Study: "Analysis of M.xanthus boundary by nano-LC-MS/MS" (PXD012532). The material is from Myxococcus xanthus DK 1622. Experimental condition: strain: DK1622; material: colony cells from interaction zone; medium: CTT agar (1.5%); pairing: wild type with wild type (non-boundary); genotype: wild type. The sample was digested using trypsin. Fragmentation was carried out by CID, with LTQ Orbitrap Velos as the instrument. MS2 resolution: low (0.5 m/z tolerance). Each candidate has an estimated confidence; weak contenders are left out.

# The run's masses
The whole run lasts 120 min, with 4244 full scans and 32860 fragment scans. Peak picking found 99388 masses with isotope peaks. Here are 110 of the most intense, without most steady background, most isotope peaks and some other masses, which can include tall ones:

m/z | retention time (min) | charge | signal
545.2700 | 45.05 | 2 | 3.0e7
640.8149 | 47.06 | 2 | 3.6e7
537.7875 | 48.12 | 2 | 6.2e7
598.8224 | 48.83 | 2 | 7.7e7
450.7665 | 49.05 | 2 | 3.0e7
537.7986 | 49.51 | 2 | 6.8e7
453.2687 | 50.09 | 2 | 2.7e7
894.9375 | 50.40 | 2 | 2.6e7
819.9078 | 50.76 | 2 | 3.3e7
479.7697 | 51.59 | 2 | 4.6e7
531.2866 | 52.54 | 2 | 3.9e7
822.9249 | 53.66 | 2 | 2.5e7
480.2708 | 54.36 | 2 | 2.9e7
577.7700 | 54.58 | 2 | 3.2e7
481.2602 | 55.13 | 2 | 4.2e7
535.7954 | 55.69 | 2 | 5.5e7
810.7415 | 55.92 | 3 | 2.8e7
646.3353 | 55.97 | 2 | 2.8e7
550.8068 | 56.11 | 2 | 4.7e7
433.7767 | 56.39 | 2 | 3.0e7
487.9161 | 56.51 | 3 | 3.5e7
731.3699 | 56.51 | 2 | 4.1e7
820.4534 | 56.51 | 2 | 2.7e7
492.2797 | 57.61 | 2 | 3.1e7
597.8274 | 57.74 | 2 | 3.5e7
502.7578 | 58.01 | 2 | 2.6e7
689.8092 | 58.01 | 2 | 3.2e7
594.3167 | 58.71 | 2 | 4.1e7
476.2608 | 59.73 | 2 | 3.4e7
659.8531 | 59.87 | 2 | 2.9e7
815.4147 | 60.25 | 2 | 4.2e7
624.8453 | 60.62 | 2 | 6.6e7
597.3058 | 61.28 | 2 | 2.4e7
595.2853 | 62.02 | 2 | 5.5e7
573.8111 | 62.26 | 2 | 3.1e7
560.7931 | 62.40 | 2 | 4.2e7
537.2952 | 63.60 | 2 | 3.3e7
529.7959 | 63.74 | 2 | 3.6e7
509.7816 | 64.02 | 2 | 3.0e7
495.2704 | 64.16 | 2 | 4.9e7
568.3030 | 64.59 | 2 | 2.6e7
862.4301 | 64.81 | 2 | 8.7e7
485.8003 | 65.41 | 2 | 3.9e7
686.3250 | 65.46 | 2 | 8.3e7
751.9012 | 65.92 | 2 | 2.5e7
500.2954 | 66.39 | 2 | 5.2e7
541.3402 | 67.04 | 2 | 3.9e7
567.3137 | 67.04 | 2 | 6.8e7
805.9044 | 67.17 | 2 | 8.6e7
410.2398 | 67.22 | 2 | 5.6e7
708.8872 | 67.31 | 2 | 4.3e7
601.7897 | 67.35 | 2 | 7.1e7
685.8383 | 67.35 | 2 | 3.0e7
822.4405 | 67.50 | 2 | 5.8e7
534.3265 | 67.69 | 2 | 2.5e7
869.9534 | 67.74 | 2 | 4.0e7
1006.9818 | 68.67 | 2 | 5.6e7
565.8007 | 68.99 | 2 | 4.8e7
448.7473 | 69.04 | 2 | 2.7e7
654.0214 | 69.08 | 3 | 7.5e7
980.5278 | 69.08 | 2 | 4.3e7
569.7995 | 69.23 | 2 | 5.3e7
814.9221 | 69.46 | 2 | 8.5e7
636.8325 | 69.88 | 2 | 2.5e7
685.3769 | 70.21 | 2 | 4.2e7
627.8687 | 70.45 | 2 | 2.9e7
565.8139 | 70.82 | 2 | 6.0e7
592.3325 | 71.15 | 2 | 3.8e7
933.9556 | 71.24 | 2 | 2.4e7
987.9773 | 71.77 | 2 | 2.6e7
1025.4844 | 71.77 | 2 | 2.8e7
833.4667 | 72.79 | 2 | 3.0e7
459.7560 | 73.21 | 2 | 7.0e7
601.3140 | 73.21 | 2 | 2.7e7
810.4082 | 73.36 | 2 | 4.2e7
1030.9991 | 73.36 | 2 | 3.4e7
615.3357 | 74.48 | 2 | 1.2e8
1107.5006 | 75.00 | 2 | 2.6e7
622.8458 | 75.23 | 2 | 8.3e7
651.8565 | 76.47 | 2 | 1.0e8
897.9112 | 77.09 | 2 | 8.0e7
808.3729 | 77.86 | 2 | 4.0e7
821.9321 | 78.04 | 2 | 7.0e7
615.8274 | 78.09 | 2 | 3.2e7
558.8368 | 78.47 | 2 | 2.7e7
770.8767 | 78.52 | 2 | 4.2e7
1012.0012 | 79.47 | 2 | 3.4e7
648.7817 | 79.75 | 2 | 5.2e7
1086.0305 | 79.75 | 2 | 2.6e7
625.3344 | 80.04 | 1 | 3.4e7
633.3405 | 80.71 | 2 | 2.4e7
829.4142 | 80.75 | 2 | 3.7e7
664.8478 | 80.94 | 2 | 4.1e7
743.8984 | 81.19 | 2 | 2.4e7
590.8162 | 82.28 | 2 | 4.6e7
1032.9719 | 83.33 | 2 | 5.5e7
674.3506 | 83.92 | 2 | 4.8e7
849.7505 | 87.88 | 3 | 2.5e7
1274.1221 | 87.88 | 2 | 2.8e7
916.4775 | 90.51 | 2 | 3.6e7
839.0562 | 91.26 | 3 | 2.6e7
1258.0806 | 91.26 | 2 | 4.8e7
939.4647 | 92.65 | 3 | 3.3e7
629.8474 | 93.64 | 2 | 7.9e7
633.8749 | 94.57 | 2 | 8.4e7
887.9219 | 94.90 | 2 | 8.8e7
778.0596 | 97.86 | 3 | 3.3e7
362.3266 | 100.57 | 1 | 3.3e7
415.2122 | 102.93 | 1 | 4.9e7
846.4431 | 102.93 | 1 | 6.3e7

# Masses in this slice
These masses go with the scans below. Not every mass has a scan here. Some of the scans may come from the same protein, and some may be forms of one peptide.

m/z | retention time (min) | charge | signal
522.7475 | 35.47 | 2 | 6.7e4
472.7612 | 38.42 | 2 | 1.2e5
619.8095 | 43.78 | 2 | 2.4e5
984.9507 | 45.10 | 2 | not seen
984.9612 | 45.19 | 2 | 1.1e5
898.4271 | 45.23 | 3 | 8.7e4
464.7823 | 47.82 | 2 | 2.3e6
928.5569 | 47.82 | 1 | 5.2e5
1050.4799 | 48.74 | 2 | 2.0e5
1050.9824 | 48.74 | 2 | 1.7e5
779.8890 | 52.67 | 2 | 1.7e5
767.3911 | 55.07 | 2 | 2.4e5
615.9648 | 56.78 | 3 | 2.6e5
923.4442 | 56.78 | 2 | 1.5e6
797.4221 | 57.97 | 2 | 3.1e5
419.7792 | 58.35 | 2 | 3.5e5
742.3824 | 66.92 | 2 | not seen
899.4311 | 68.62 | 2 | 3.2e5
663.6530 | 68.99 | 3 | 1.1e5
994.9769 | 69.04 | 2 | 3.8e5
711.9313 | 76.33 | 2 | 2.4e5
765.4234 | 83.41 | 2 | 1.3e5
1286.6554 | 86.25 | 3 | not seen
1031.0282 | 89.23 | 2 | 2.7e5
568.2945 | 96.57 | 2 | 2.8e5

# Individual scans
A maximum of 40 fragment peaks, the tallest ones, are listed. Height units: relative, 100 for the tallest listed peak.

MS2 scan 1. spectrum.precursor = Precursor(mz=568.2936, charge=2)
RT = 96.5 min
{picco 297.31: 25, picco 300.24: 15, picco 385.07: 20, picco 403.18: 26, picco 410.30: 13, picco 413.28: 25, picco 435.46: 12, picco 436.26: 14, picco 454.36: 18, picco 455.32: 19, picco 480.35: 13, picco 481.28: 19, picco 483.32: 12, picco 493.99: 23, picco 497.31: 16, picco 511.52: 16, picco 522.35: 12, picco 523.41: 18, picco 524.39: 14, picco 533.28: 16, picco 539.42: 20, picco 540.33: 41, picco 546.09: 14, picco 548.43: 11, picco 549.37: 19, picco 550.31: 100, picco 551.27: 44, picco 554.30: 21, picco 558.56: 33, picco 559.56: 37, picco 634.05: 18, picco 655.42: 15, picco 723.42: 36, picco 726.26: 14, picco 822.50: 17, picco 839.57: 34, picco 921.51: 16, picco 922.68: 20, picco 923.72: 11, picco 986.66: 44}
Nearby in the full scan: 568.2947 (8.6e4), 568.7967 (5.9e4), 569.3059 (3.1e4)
What it could be:
- DALINQALFM: 99%
Annotated peaks: 297.31 y2 | 300.24 b3 | 410.30 y3 | 413.28 b4 | 481.28 y4 | 559.56 p-H2O^2 | 655.42 b6 | 723.42 y6 | 822.50 b8-NH3 | 839.57 b8 | 986.66 b9

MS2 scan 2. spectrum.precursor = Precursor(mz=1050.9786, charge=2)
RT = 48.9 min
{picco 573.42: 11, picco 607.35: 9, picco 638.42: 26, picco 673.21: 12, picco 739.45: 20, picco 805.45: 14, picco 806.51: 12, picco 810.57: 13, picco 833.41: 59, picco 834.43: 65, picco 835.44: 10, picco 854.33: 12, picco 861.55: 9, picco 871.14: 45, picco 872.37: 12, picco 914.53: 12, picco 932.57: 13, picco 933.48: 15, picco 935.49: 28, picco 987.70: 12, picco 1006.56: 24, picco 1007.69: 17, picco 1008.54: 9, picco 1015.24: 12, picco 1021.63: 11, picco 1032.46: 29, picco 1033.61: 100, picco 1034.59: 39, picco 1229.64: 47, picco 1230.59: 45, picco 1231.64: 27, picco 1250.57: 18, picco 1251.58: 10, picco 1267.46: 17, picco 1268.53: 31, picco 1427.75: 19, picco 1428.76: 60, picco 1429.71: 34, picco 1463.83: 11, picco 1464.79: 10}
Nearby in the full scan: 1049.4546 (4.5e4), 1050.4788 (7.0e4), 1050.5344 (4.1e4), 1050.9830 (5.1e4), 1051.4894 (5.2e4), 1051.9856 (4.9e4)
What it could be:
- MNDPTN(deam)PTPAEVPESAQSSK: 40%
- MN(deam)DPTNPTPAEVPESAQSSK: 10%
- anything else: 50%
The fragments leave the site open.
Annotated peaks (top candidate): 607.35 y6 | 833.41 y8 | 854.33 b8-H2O | 871.14 y17^2 | 872.37 b8 | 914.53 y9-H2O | 932.57 y9 | 1229.64 y12 | 1230.59 y12 13C | 1250.57 b12-H2O | 1268.53 b12 | 1427.75 y14

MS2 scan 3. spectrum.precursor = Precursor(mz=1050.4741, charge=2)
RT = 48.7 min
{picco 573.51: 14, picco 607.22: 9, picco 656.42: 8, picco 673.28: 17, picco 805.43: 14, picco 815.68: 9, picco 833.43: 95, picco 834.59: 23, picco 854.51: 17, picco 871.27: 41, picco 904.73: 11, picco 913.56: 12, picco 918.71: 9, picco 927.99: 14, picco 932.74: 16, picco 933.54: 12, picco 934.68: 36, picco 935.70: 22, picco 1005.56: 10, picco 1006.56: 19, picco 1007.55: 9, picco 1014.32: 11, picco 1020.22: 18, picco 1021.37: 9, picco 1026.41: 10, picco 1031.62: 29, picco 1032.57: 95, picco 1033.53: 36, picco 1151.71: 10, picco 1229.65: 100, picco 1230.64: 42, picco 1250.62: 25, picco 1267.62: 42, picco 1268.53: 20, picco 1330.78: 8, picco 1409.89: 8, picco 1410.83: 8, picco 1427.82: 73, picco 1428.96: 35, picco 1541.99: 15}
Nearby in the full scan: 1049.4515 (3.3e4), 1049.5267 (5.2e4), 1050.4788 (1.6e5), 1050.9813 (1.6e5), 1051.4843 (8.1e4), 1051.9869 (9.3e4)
What it could be:
- MNDPTNPTPAEVPESAQSSK: 90%
Annotated peaks: 607.22 y6 | 656.42 b6-NH3 | 673.28 b6 | 833.43 y8 | 834.59 y8 13C | 854.51 b8-NH3 | 871.27 b8 | 927.99 y18^2 | 1229.65 y12 | 1230.64 y12 13C | 1250.62 b12-NH3 | 1267.62 b12 | 1268.53 b12 13C | 1330.78 y13 | 1427.82 y14 | 1428.96 y14 13C

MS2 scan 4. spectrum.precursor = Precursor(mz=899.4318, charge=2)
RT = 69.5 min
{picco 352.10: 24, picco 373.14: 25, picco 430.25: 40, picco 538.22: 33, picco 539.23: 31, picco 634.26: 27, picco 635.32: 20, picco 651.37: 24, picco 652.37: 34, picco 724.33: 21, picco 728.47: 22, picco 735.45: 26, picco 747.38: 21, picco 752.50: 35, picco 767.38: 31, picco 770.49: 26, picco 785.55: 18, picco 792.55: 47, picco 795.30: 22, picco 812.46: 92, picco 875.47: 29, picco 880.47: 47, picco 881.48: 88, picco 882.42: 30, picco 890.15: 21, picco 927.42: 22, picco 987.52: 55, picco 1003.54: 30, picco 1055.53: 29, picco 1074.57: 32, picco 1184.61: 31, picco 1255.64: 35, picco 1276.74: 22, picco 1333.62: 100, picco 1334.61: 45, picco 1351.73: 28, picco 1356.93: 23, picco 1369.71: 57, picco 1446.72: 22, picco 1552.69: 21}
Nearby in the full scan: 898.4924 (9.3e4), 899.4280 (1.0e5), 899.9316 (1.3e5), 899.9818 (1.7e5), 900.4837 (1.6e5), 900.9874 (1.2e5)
What it could be:
- VDHIGSDAQQLWSDAR: 99%
Annotated peaks: 352.10 b3 | 430.25 y4-H2O | 538.22 y9^2 | 634.26 y5 | 724.33 b7 | 747.38 y6 | 792.55 y14^2 | 795.30 b8 | 812.46 b15^2 | 875.47 y7 | 1003.54 y8 | 1074.57 y9 | 1276.74 y11 | 1333.62 y12 | 1334.61 y12 13C | 1446.72 y13 | 1552.69 b14

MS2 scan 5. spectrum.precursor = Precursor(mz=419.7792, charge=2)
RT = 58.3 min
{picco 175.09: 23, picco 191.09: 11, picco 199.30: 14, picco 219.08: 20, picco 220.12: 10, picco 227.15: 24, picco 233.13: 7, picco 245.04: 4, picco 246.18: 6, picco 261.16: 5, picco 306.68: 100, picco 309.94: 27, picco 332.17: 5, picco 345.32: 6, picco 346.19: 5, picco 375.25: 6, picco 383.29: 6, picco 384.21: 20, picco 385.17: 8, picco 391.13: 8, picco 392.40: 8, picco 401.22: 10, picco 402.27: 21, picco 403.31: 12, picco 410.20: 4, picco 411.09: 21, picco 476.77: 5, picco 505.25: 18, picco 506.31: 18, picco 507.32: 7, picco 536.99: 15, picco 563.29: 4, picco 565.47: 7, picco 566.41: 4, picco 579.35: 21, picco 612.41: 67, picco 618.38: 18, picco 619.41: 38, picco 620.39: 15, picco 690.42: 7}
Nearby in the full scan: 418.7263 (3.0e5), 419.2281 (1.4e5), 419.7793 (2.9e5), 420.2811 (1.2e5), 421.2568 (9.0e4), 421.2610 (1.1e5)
What it could be: no confident match

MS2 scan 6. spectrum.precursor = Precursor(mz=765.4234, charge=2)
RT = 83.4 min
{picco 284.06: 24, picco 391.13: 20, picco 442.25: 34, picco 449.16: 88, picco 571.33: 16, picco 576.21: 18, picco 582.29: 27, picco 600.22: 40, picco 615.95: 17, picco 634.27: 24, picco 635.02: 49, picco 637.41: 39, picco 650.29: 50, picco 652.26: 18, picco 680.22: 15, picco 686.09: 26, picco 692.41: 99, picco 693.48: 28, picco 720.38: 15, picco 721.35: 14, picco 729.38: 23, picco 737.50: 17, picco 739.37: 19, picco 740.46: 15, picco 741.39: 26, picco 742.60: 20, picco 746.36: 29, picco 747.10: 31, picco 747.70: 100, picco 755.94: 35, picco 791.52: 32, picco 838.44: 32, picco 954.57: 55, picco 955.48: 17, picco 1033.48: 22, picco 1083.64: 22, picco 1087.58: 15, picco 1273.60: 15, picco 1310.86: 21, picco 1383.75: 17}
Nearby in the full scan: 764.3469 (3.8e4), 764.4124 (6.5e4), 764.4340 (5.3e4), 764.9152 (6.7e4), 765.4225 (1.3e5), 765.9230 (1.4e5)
What it could be:
- GLEFEYVPVHLVK: 99%
Annotated peaks: 576.21 b5 | 615.95 y10^2 | 692.41 y6 | 693.48 y6 13C | 739.37 b6 | 755.94 p-H2O^2 | 791.52 y7 | 838.44 b7 | 954.57 y8 | 955.48 y8 13C | 1083.64 y9 | 1383.75 b12

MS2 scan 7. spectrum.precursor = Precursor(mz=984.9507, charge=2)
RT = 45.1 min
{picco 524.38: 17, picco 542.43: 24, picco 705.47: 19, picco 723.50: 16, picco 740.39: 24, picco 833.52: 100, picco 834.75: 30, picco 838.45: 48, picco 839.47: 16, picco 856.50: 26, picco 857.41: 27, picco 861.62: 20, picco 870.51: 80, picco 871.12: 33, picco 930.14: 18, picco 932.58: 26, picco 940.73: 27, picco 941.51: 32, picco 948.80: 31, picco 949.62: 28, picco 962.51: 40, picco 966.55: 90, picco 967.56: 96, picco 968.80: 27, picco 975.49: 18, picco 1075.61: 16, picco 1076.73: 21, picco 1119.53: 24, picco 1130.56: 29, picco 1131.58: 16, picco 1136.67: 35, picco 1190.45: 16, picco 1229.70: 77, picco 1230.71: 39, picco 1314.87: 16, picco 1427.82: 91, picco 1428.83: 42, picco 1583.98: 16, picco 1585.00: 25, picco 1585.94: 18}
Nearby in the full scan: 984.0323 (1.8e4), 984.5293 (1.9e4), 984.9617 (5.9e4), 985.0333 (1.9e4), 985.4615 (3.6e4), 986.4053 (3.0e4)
Compared with scan 3, the neutral mass is about 131.05 Da lighter. Shared peaks include scan 3's y8, y12 and y14. Moved by the same mass: that scan's b6 to 542.43 (b5 here), b8 to 740.39 (b7 here), b12 to 1136.67 (b11 here).
What it could be:
- NDPTNPTPAEVPESAQSSK: 90%
Annotated peaks: 524.38 b5-H2O | 542.43 b5 | 705.47 y14-H2O^2 | 723.50 b7-NH3 | 740.39 b7 | 833.52 y8 | 861.62 y17-H2O^2 | 870.51 y17^2 | 932.58 y9 | 1119.53 b11-NH3 | 1136.67 b11 | 1229.70 y12 | 1230.71 y12 13C | 1427.82 y14 | 1428.83 y14 13C

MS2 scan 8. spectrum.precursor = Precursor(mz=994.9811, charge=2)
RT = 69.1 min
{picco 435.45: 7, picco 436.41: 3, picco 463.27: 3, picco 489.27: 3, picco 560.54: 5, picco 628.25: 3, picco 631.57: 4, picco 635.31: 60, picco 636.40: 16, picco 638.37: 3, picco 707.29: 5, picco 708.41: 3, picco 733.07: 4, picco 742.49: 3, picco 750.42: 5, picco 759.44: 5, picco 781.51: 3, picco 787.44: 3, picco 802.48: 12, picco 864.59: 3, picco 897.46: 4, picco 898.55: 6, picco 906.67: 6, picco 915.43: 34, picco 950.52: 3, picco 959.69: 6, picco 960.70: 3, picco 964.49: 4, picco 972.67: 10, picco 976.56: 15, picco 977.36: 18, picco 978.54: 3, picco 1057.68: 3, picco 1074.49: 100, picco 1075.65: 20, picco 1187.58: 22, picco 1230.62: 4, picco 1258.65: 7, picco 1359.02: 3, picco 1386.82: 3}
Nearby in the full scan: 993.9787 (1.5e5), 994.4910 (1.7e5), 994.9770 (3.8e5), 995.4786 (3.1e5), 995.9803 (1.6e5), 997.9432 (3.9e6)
What it could be:
- IEAEC(cam)QALPAFQAAQADR: 99%
Annotated peaks: 489.27 y4 | 560.54 y5 | 631.57 y6 | 742.49 y7-NH3 | 759.44 y7 | 802.48 b7 | 897.46 b8-H2O | 898.55 b8-NH3 | 906.67 y8 | 915.43 b8 | 977.36 y9 | 978.54 y9 13C | 1057.68 y10-NH3 | 1074.49 y10 | 1075.65 y10 13C | 1187.58 y11 | 1230.62 b11 | 1258.65 y12 | 1386.82 y13

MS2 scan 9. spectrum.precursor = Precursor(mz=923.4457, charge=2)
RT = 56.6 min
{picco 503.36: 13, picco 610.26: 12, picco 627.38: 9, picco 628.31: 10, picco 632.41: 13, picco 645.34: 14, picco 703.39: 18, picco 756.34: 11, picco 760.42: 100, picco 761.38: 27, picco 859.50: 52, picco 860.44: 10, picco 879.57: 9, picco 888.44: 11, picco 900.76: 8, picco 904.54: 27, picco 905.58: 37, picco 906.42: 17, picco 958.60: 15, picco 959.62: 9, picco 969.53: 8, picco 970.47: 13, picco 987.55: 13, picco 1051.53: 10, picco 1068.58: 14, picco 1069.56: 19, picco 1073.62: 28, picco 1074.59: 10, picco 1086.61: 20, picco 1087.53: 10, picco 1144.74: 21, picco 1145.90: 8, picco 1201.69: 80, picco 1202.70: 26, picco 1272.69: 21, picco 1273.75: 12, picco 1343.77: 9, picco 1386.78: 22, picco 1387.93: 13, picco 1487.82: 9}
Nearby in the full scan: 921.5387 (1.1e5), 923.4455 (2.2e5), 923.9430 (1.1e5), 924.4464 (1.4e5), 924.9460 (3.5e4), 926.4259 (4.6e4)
What it could be:
- ATDATNAGADVVGAEDLQK: 99%
Annotated peaks: 503.36 y4 | 627.38 b7-H2O | 628.31 b7-NH3 | 632.41 y5 | 645.34 b7 | 703.39 y6 | 756.34 b9-NH3 | 760.42 y7 | 761.38 y7 13C | 859.50 y8 | 860.44 y8 13C | 888.44 b10 | 958.60 y9 | 959.62 y9 13C | 969.53 b11-H2O | 970.47 b11-NH3 | 987.55 b11 | 1068.58 b12-H2O | 1069.56 b12-NH3 | 1073.62 y10 | 1074.59 y10 13C | 1086.61 b12 | 1087.53 b12 13C | 1144.74 y11 | 1145.90 y11 13C | 1201.69 y12 | 1202.70 y12 13C | 1272.69 y13 | 1273.75 y13 13C | 1343.77 b15 | 1386.78 y14 | 1387.93 y14 13C | 1487.82 y15

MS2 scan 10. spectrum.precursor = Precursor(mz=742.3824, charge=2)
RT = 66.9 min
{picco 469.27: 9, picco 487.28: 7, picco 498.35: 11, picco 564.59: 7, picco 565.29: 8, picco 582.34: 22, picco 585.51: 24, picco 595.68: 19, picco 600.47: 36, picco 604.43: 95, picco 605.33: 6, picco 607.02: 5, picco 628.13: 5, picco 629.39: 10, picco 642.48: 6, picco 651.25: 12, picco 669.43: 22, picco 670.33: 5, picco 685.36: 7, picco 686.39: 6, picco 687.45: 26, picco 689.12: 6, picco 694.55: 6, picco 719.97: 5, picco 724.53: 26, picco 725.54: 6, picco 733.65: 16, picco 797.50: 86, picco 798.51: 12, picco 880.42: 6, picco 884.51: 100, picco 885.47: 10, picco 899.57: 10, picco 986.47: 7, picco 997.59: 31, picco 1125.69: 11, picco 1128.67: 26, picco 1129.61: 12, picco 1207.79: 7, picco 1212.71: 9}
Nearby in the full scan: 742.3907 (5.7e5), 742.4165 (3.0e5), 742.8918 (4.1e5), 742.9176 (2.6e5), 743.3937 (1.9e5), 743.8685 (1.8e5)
What it could be:
- SLASQLSPDPELAR: 90%
Annotated peaks: 469.27 b5-H2O | 487.28 b5 | 582.34 b6-H2O | 585.51 y5 | 600.47 b6 | 607.02 y11^2 | 642.48 y12^2 | 669.43 b7-H2O | 687.45 b7 | 733.65 p-H2O^2 | 797.50 y7 | 798.51 y7 13C | 884.51 y8 | 885.47 y8 13C | 899.57 b9 | 997.59 y9 | 1125.69 y10 | 1212.71 y11

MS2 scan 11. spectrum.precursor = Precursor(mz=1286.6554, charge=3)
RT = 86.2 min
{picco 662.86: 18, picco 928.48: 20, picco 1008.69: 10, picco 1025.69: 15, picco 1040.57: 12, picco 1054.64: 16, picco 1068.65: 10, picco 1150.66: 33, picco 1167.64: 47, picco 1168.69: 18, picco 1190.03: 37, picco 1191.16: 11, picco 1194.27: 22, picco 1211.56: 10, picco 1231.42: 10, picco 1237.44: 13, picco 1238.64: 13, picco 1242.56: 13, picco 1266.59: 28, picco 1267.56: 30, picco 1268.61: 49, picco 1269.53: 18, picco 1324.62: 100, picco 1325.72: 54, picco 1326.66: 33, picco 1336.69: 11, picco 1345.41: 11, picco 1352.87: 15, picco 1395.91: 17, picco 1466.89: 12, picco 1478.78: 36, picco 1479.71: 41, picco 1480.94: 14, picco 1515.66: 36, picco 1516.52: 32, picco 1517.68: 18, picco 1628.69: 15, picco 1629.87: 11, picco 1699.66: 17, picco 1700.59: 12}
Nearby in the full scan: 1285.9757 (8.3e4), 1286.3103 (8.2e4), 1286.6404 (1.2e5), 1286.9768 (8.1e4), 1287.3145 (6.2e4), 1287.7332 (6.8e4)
What it could be:
- RQESLPVEEVPTIPMEPVGETAAAPPAMPETSLPER with an M+2 precursor: 60%
- anything else: 40%
Annotated peaks: 662.86 y12^2 | 928.48 y8 | 1040.57 a9 | 1068.65 b9 | 1167.64 b10 | 1168.69 b10 13C | 1190.03 y23^2 | 1231.42 b23^2 | 1266.59 b24^2 | 1324.62 y12 | 1325.72 y12 13C | 1345.41 y26^2 | 1466.89 y14 | 1478.78 b13 | 1479.71 b13 13C | 1628.69 b31^2

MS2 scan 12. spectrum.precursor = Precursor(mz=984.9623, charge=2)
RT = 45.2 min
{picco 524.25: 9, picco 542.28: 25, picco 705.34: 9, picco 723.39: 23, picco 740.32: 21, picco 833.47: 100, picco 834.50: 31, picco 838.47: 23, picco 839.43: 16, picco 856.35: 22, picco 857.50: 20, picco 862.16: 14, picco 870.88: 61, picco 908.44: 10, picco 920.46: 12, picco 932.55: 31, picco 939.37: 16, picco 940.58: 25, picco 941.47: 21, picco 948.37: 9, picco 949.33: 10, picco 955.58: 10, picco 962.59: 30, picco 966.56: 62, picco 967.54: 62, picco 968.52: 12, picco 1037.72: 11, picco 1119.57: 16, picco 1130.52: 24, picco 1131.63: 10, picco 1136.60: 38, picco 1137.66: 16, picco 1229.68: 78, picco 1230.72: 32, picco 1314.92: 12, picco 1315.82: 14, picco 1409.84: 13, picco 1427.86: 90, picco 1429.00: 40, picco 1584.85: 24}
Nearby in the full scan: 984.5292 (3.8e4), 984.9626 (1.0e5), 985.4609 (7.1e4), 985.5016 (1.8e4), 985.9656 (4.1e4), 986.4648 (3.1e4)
Same precursor as scan 7 and at about the same time. Recurring here: scan 7's b5, b7, b11, y8, y9, y12, y14 and y17^2.
What it could be:
- NDPTNPTPAEVPESAQSSK: 90%
Annotated peaks: 524.25 b5-H2O | 542.28 b5 | 723.39 b7-NH3 | 740.32 b7 | 833.47 y8 | 834.50 y8 13C | 870.88 y17^2 | 908.44 b9 | 932.55 y9 | 1119.57 b11-NH3 | 1136.60 b11 | 1137.66 b11 13C | 1229.68 y12 | 1230.72 y12 13C | 1409.84 y14-H2O | 1427.86 y14 | 1429.00 y14 13C

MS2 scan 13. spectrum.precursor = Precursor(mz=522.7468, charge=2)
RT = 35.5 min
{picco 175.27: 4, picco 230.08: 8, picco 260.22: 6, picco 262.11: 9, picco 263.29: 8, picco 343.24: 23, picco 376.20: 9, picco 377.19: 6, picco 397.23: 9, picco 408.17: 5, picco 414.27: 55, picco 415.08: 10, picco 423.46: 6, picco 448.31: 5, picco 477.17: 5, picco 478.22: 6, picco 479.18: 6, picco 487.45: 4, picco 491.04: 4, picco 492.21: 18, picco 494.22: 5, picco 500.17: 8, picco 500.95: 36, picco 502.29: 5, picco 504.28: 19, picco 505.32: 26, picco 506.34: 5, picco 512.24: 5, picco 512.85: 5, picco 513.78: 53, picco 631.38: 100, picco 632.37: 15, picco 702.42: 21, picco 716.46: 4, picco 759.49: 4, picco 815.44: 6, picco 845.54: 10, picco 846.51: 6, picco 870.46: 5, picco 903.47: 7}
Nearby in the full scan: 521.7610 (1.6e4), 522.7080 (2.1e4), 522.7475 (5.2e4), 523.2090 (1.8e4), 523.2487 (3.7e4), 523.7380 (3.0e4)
What it could be:
- DNLAPAQC(cam)R: 95%
Annotated peaks: 175.27 y1 | 230.08 b2 | 343.24 b3 | 397.23 b4-NH3 | 414.27 b4 | 415.08 b4 13C | 494.22 b5-NH3 | 513.78 p-H2O^2 | 631.38 y5 | 632.37 y5 13C | 702.42 y6 | 815.44 y7 | 870.46 b8

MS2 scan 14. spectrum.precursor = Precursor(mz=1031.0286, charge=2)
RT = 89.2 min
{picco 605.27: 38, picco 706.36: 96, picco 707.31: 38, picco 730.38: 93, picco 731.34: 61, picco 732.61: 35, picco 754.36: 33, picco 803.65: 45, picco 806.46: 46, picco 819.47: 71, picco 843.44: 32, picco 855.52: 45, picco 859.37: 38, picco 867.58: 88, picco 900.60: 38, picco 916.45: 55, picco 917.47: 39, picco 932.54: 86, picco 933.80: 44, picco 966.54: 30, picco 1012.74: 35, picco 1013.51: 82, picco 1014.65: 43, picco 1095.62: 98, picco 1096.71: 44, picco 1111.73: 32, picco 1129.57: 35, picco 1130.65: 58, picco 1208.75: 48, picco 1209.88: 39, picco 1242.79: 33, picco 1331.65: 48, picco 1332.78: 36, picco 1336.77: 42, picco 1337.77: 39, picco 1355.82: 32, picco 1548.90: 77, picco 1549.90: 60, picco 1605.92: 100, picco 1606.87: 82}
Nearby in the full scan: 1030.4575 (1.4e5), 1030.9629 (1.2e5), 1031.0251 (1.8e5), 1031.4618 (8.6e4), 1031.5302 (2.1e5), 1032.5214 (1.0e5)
What it could be:
- EVVQGPDGALYLLTDATNGK: 99%
Annotated peaks: 605.27 y6 | 706.36 y7 | 707.31 y7 13C | 803.65 y16^2 | 819.47 y8 | 867.58 y17^2 | 932.54 y9 | 966.54 b10 | 1095.62 y10 | 1096.71 y10 13C | 1129.57 b11 | 1208.75 y11 | 1209.88 y11 13C | 1242.79 b12 | 1336.77 y13 | 1337.77 y13 13C | 1355.82 b13 | 1548.90 y15 | 1549.90 y15 13C | 1605.92 y16 | 1606.87 y16 13C

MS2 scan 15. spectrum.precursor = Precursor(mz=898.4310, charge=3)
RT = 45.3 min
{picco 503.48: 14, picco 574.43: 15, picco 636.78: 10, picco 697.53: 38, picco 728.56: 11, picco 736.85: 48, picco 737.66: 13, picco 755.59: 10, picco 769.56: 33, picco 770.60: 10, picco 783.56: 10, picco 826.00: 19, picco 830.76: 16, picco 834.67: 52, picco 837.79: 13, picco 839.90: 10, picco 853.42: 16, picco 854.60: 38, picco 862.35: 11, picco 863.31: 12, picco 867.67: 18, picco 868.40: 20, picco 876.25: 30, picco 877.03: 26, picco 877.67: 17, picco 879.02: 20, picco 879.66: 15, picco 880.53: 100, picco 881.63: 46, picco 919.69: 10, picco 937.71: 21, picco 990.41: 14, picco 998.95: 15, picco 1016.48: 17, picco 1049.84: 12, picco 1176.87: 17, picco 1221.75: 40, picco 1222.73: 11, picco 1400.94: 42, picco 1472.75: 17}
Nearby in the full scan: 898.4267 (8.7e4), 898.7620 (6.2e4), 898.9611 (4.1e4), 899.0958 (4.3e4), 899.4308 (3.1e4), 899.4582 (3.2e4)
What it could be:
- HTGGGSVTPTPTQPQAC(cam)DAQQAQISR: 90%
Annotated peaks: 503.48 y4 | 574.43 y5 | 697.53 b8 | 736.85 y13^2 | 830.76 y7 or b17-H2O^2 | 867.67 a10 | 877.67 b10-H2O | 998.95 y18^2 | 1016.48 y9 | 1049.84 y19^2 | 1176.87 y10 | 1221.75 b13 | 1222.73 b13 13C | 1472.75 y13

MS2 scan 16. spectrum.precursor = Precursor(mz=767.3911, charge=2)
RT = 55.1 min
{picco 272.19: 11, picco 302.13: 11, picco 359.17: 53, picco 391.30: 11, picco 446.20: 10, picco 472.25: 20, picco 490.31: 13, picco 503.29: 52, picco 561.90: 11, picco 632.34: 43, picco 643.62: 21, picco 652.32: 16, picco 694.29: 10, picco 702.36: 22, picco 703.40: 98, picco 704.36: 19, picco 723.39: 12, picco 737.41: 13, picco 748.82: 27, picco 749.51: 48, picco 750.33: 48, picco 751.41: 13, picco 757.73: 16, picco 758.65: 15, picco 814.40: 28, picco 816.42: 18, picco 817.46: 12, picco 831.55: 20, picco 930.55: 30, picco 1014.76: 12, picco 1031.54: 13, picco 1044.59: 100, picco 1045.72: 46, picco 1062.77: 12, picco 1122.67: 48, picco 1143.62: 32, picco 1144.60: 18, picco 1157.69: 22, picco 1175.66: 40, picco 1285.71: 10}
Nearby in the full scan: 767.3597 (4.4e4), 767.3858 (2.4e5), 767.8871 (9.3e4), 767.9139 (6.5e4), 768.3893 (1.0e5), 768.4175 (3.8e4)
What it could be:
- FTAAVNNIAEGSSPR: 99%
Annotated peaks: 272.19 y2 | 302.13 b3-H2O | 359.17 y3 | 391.30 b4 | 446.20 y4 | 472.25 b5-H2O | 490.31 b5 | 503.29 y5 | 632.34 y6 | 643.62 y13^2 | 703.40 y7 | 704.36 y7 13C | 814.40 b8-NH3 | 816.42 y8 | 817.46 y8 13C | 831.55 b8 | 930.55 y9 | 1031.54 b10 | 1044.59 y10 | 1045.72 y10 13C | 1143.62 y11 | 1144.60 y11 13C | 1157.69 b12-H2O | 1175.66 b12 | 1285.71 y13

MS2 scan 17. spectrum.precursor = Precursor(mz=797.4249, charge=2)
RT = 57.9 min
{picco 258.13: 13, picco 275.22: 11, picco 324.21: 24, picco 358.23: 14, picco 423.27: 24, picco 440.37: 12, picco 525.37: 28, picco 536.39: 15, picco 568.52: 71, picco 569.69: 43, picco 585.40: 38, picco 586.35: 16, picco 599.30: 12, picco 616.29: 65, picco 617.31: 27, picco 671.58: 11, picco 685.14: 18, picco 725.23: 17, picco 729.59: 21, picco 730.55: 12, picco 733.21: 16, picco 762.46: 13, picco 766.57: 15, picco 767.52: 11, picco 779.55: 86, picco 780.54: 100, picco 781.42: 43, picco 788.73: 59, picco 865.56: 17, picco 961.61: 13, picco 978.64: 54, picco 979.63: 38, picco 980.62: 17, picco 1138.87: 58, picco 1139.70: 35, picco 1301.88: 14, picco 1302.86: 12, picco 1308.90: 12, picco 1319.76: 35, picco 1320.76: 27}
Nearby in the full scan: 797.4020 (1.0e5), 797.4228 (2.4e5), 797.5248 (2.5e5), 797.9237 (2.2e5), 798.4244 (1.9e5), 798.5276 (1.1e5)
What it could be:
- ERPFVHVLPEDQK: 99%
Annotated peaks: 258.13 a2 or y2-NH3 | 275.22 y2 | 599.30 y5-NH3 | 616.29 y5 | 617.31 y5 13C | 729.59 y6 | 730.55 y6 13C | 733.21 y12^2 | 766.57 b6 | 788.73 p-H2O^2 | 865.56 b7 | 961.61 b8-NH3 | 978.64 b8 | 979.63 b8 13C | 1308.90 y11 | 1319.76 b11 | 1320.76 b11 13C

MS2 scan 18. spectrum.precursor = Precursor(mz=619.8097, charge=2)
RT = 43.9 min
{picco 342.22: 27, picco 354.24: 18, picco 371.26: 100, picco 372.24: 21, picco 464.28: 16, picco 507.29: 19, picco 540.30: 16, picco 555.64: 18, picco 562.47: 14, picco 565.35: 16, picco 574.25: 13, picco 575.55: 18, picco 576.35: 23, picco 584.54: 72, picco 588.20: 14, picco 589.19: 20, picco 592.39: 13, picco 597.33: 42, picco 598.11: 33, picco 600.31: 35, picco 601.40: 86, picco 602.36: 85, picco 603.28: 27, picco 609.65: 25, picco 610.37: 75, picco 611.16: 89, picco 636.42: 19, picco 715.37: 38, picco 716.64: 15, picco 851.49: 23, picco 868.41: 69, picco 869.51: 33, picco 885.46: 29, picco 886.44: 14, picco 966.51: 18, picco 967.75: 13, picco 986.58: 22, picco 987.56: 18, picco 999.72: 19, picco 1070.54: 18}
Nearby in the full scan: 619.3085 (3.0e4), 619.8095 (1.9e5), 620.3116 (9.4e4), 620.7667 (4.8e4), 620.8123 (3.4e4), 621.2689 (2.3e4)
What it could be:
- APANGLDNDPVR: 99%
Annotated peaks: 354.24 b4 | 371.26 y3 | 372.24 y3 13C | 507.29 b6-NH3 | 584.54 y11^2 | 600.31 y5 | 611.16 p-H2O^2 | 715.37 y6 | 868.41 b9 | 869.51 b9 13C | 885.46 y8 | 886.44 y8 13C | 1070.54 y10

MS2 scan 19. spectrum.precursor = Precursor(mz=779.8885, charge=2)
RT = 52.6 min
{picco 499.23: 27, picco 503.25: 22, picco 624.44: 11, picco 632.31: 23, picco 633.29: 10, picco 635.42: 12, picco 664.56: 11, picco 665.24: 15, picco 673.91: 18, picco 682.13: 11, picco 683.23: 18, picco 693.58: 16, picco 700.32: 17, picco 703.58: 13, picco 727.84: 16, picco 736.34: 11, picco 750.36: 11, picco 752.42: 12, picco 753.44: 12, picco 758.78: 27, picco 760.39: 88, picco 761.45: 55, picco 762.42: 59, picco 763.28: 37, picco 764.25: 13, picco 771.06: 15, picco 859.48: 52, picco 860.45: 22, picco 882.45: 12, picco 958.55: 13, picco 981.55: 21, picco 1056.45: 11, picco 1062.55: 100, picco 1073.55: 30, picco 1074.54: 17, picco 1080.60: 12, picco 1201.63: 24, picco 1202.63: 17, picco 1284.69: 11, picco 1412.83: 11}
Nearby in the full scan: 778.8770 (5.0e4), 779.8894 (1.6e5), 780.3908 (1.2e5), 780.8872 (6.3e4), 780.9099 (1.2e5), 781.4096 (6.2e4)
Relative to scan 9, the neutral mass is about 287.11 Da lighter. Recurring here: scan 9's y4, y5, y7, y8, y9, y10 and y12. Shifted by that mass: scan 9's b11 to 700.32 (b8 here), b15 to 1056.45 (b12 here).
What it could be:
- ATNAGADVVGAEDLQK: 99%
Annotated peaks: 503.25 y4 | 632.31 y5 | 633.29 y5 13C | 683.23 b8-NH3 | 700.32 b8 | 760.39 y7 | 761.45 y7 13C | 771.06 p-H2O^2 | 859.48 y8 | 860.45 y8 13C | 958.55 y9 | 1056.45 b12 | 1073.55 y10 | 1074.54 y10 13C | 1201.63 y12 | 1202.63 y12 13C | 1284.69 b14

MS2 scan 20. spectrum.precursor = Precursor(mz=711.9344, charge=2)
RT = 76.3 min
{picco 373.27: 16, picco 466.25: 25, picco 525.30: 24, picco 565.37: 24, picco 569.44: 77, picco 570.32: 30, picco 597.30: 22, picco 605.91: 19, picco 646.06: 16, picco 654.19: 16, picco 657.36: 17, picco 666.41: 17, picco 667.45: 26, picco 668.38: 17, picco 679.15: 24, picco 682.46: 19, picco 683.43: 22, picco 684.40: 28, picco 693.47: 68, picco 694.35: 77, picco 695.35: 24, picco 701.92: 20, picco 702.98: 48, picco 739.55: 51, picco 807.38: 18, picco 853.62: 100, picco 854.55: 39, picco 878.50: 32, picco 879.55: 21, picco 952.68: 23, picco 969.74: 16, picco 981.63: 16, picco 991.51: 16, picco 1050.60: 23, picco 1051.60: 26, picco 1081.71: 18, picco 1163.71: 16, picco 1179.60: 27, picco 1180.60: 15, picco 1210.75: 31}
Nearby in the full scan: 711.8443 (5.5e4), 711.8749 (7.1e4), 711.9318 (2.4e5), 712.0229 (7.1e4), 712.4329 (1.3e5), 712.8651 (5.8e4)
What it could be:
- LVEEVNGLPVIIK: 99%
Annotated peaks: 373.27 y3 | 569.44 y5 | 570.32 b5 | 605.91 y11^2 | 666.41 b6-H2O | 667.45 b6-NH3 | 682.46 y6 | 684.40 b6 | 702.98 p-H2O^2 | 739.55 y7 | 853.62 y8 | 952.68 y9 | 1050.60 b10 | 1081.71 y10 | 1163.71 b11 | 1210.75 y11

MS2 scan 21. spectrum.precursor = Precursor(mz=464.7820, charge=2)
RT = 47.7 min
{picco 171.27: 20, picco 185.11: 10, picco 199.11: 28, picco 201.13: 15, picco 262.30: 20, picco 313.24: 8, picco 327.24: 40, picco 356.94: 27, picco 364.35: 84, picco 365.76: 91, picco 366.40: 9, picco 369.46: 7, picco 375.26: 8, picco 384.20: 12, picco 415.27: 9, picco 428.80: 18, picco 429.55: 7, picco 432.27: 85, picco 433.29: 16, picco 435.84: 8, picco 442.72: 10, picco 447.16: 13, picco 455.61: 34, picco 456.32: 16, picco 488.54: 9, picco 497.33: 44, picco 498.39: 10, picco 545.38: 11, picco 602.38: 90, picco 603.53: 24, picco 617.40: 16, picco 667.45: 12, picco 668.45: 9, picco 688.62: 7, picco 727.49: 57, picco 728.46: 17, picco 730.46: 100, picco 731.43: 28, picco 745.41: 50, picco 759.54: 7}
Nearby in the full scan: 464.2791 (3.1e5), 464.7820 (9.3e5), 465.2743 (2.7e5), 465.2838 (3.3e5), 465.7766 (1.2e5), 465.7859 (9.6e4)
What it could be:
- VVQGIGISR: 99%
Annotated peaks: 171.27 a2 | 199.11 b2 | 262.30 y2 | 327.24 b3 | 365.76 y7^2 | 375.26 y3 | 384.20 b4 | 415.27 y4-NH3 or y8^2 | 432.27 y4 | 433.29 y4 13C | 455.61 p-H2O^2 | 497.33 b5 | 498.39 b5 13C | 545.38 y5 | 602.38 y6 | 603.53 y6 13C | 667.45 b7 | 730.46 y7 | 731.43 y7 13C

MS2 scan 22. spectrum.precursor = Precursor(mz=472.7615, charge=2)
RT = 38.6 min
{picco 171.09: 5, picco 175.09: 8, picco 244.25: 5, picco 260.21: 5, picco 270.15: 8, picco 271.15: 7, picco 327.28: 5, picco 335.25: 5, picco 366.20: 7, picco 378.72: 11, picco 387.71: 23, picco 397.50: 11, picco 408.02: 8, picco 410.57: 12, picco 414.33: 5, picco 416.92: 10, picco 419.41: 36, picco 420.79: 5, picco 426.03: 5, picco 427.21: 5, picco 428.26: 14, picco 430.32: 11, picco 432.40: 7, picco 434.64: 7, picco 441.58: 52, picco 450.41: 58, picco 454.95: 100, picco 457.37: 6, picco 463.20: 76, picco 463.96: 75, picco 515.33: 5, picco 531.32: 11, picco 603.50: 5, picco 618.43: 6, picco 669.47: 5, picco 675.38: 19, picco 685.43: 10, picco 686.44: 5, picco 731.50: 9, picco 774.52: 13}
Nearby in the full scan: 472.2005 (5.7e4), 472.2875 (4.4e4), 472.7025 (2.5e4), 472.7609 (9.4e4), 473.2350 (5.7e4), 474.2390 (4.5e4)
What it could be:
- GIVGSTPSAR: 99%
Annotated peaks: 171.09 b2 | 175.09 y1 | 270.15 b3 | 327.28 b4 | 378.72 y8-H2O^2 | 387.71 y8^2 | 414.33 b5 | 430.32 y4 | 515.33 b6 | 531.32 y5 | 618.43 y6 | 675.38 y7 | 774.52 y8

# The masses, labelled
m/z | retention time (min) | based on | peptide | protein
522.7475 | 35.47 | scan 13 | DNLAPAQC(cam)R | PAP2 family protein (Q1D940)
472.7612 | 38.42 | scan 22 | GIVGSTPSAR | PAP2 family protein (Q1D940)
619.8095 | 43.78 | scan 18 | APANGLDNDPVR | FHA domain protein (Q1D7R6)
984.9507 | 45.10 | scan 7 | NDPTNPTPAEVPESAQSSK | DUF3014 domain-containing protein (Q1D5X0)
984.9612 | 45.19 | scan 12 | NDPTNPTPAEVPESAQSSK | DUF3014 domain-containing protein (Q1D5X0)
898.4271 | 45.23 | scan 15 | HTGGGSVTPTPTQPQAC(cam)DAQQAQISR | Lipoprotein (A0AAE6G7A1)
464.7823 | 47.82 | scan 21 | VVQGIGISR | secY
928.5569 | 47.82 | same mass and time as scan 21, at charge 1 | VVQGIGISR | secY
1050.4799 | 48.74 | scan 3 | MNDPTNPTPAEVPESAQSSK | DUF3014 domain-containing protein (Q1D5X0)
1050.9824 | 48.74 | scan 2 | MNDPTN(deam)PTPAEVPESAQSSK (only a guess) | DUF3014 domain-containing protein (Q1D5X0), if the peptide is right
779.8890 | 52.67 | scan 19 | ATNAGADVVGAEDLQK | rplA
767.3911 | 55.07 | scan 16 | FTAAVNNIAEGSSPR | DUF3014 domain-containing protein (Q1D5X0)
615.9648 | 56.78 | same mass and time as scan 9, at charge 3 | ATDATNAGADVVGAEDLQK | rplA
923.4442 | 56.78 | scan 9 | ATDATNAGADVVGAEDLQK | rplA
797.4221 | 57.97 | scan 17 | ERPFVHVLPEDQK | PAP2 family protein (Q1D940)
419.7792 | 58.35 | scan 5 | unassigned | -
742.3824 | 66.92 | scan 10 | SLASQLSPDPELAR | DUF3014 domain-containing protein (Q1D5X0)
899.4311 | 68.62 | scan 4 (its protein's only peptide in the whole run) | VDHIGSDAQQLWSDAR | Uncharacterized protein (Q1D8T7) (rests on one peptide)
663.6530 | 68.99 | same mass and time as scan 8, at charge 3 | IEAEC(cam)QALPAFQAAQADR | maiA
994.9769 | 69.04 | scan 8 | IEAEC(cam)QALPAFQAAQADR | maiA
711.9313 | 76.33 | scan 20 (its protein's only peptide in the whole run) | LVEEVNGLPVIIK | rimK (rests on one peptide)
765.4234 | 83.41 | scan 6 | GLEFEYVPVHLVK | maiA
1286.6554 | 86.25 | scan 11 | RQESLPVEEVPTIPMEPVGETAAAPPAMPETSLPER with an M+2 precursor (uncertain) | DUF3014 domain-containing protein (Q1D5X0), if the peptide is right
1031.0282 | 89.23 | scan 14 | EVVQGPDGALYLLTDATNGK | Lipoprotein (Q1DAB2)
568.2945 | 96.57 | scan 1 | DALINQALFM | FHA domain protein (Q1D7R6)

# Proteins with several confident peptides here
- Scans 1 and 18: 2 peptides of FHA domain protein (MXAN_3104, Q1D7R6). These scans cover residues 34-43 and 113-124 of its 288 residues.
- Scans 3, 7, 10, 12 and 16: 4 peptides of DUF3014 domain-containing protein (MXAN_3771, Q1D5X0). These scans cover residues 1-20, 85-98 and 109-123 of its 271 residues. Scans 2 and 11 may belong here too.
- Scans 6 and 8: 2 peptides of Maleylacetoacetate isomerase (maiA, Q1CYQ1). These scans cover residues 26-38 and 195-212 of its 219 residues.
- Scans 9 and 19: 2 peptides of Large ribosomal subunit protein uL1 (rplA, Q1D7U6). These scans cover residues 87-105 of its 237 residues.
- Scans 13, 17 and 22: 3 peptides of PAP2 family protein (MXAN_2614, Q1D940). These scans cover residues 67-75, 96-105 and 170-182 of its 302 residues.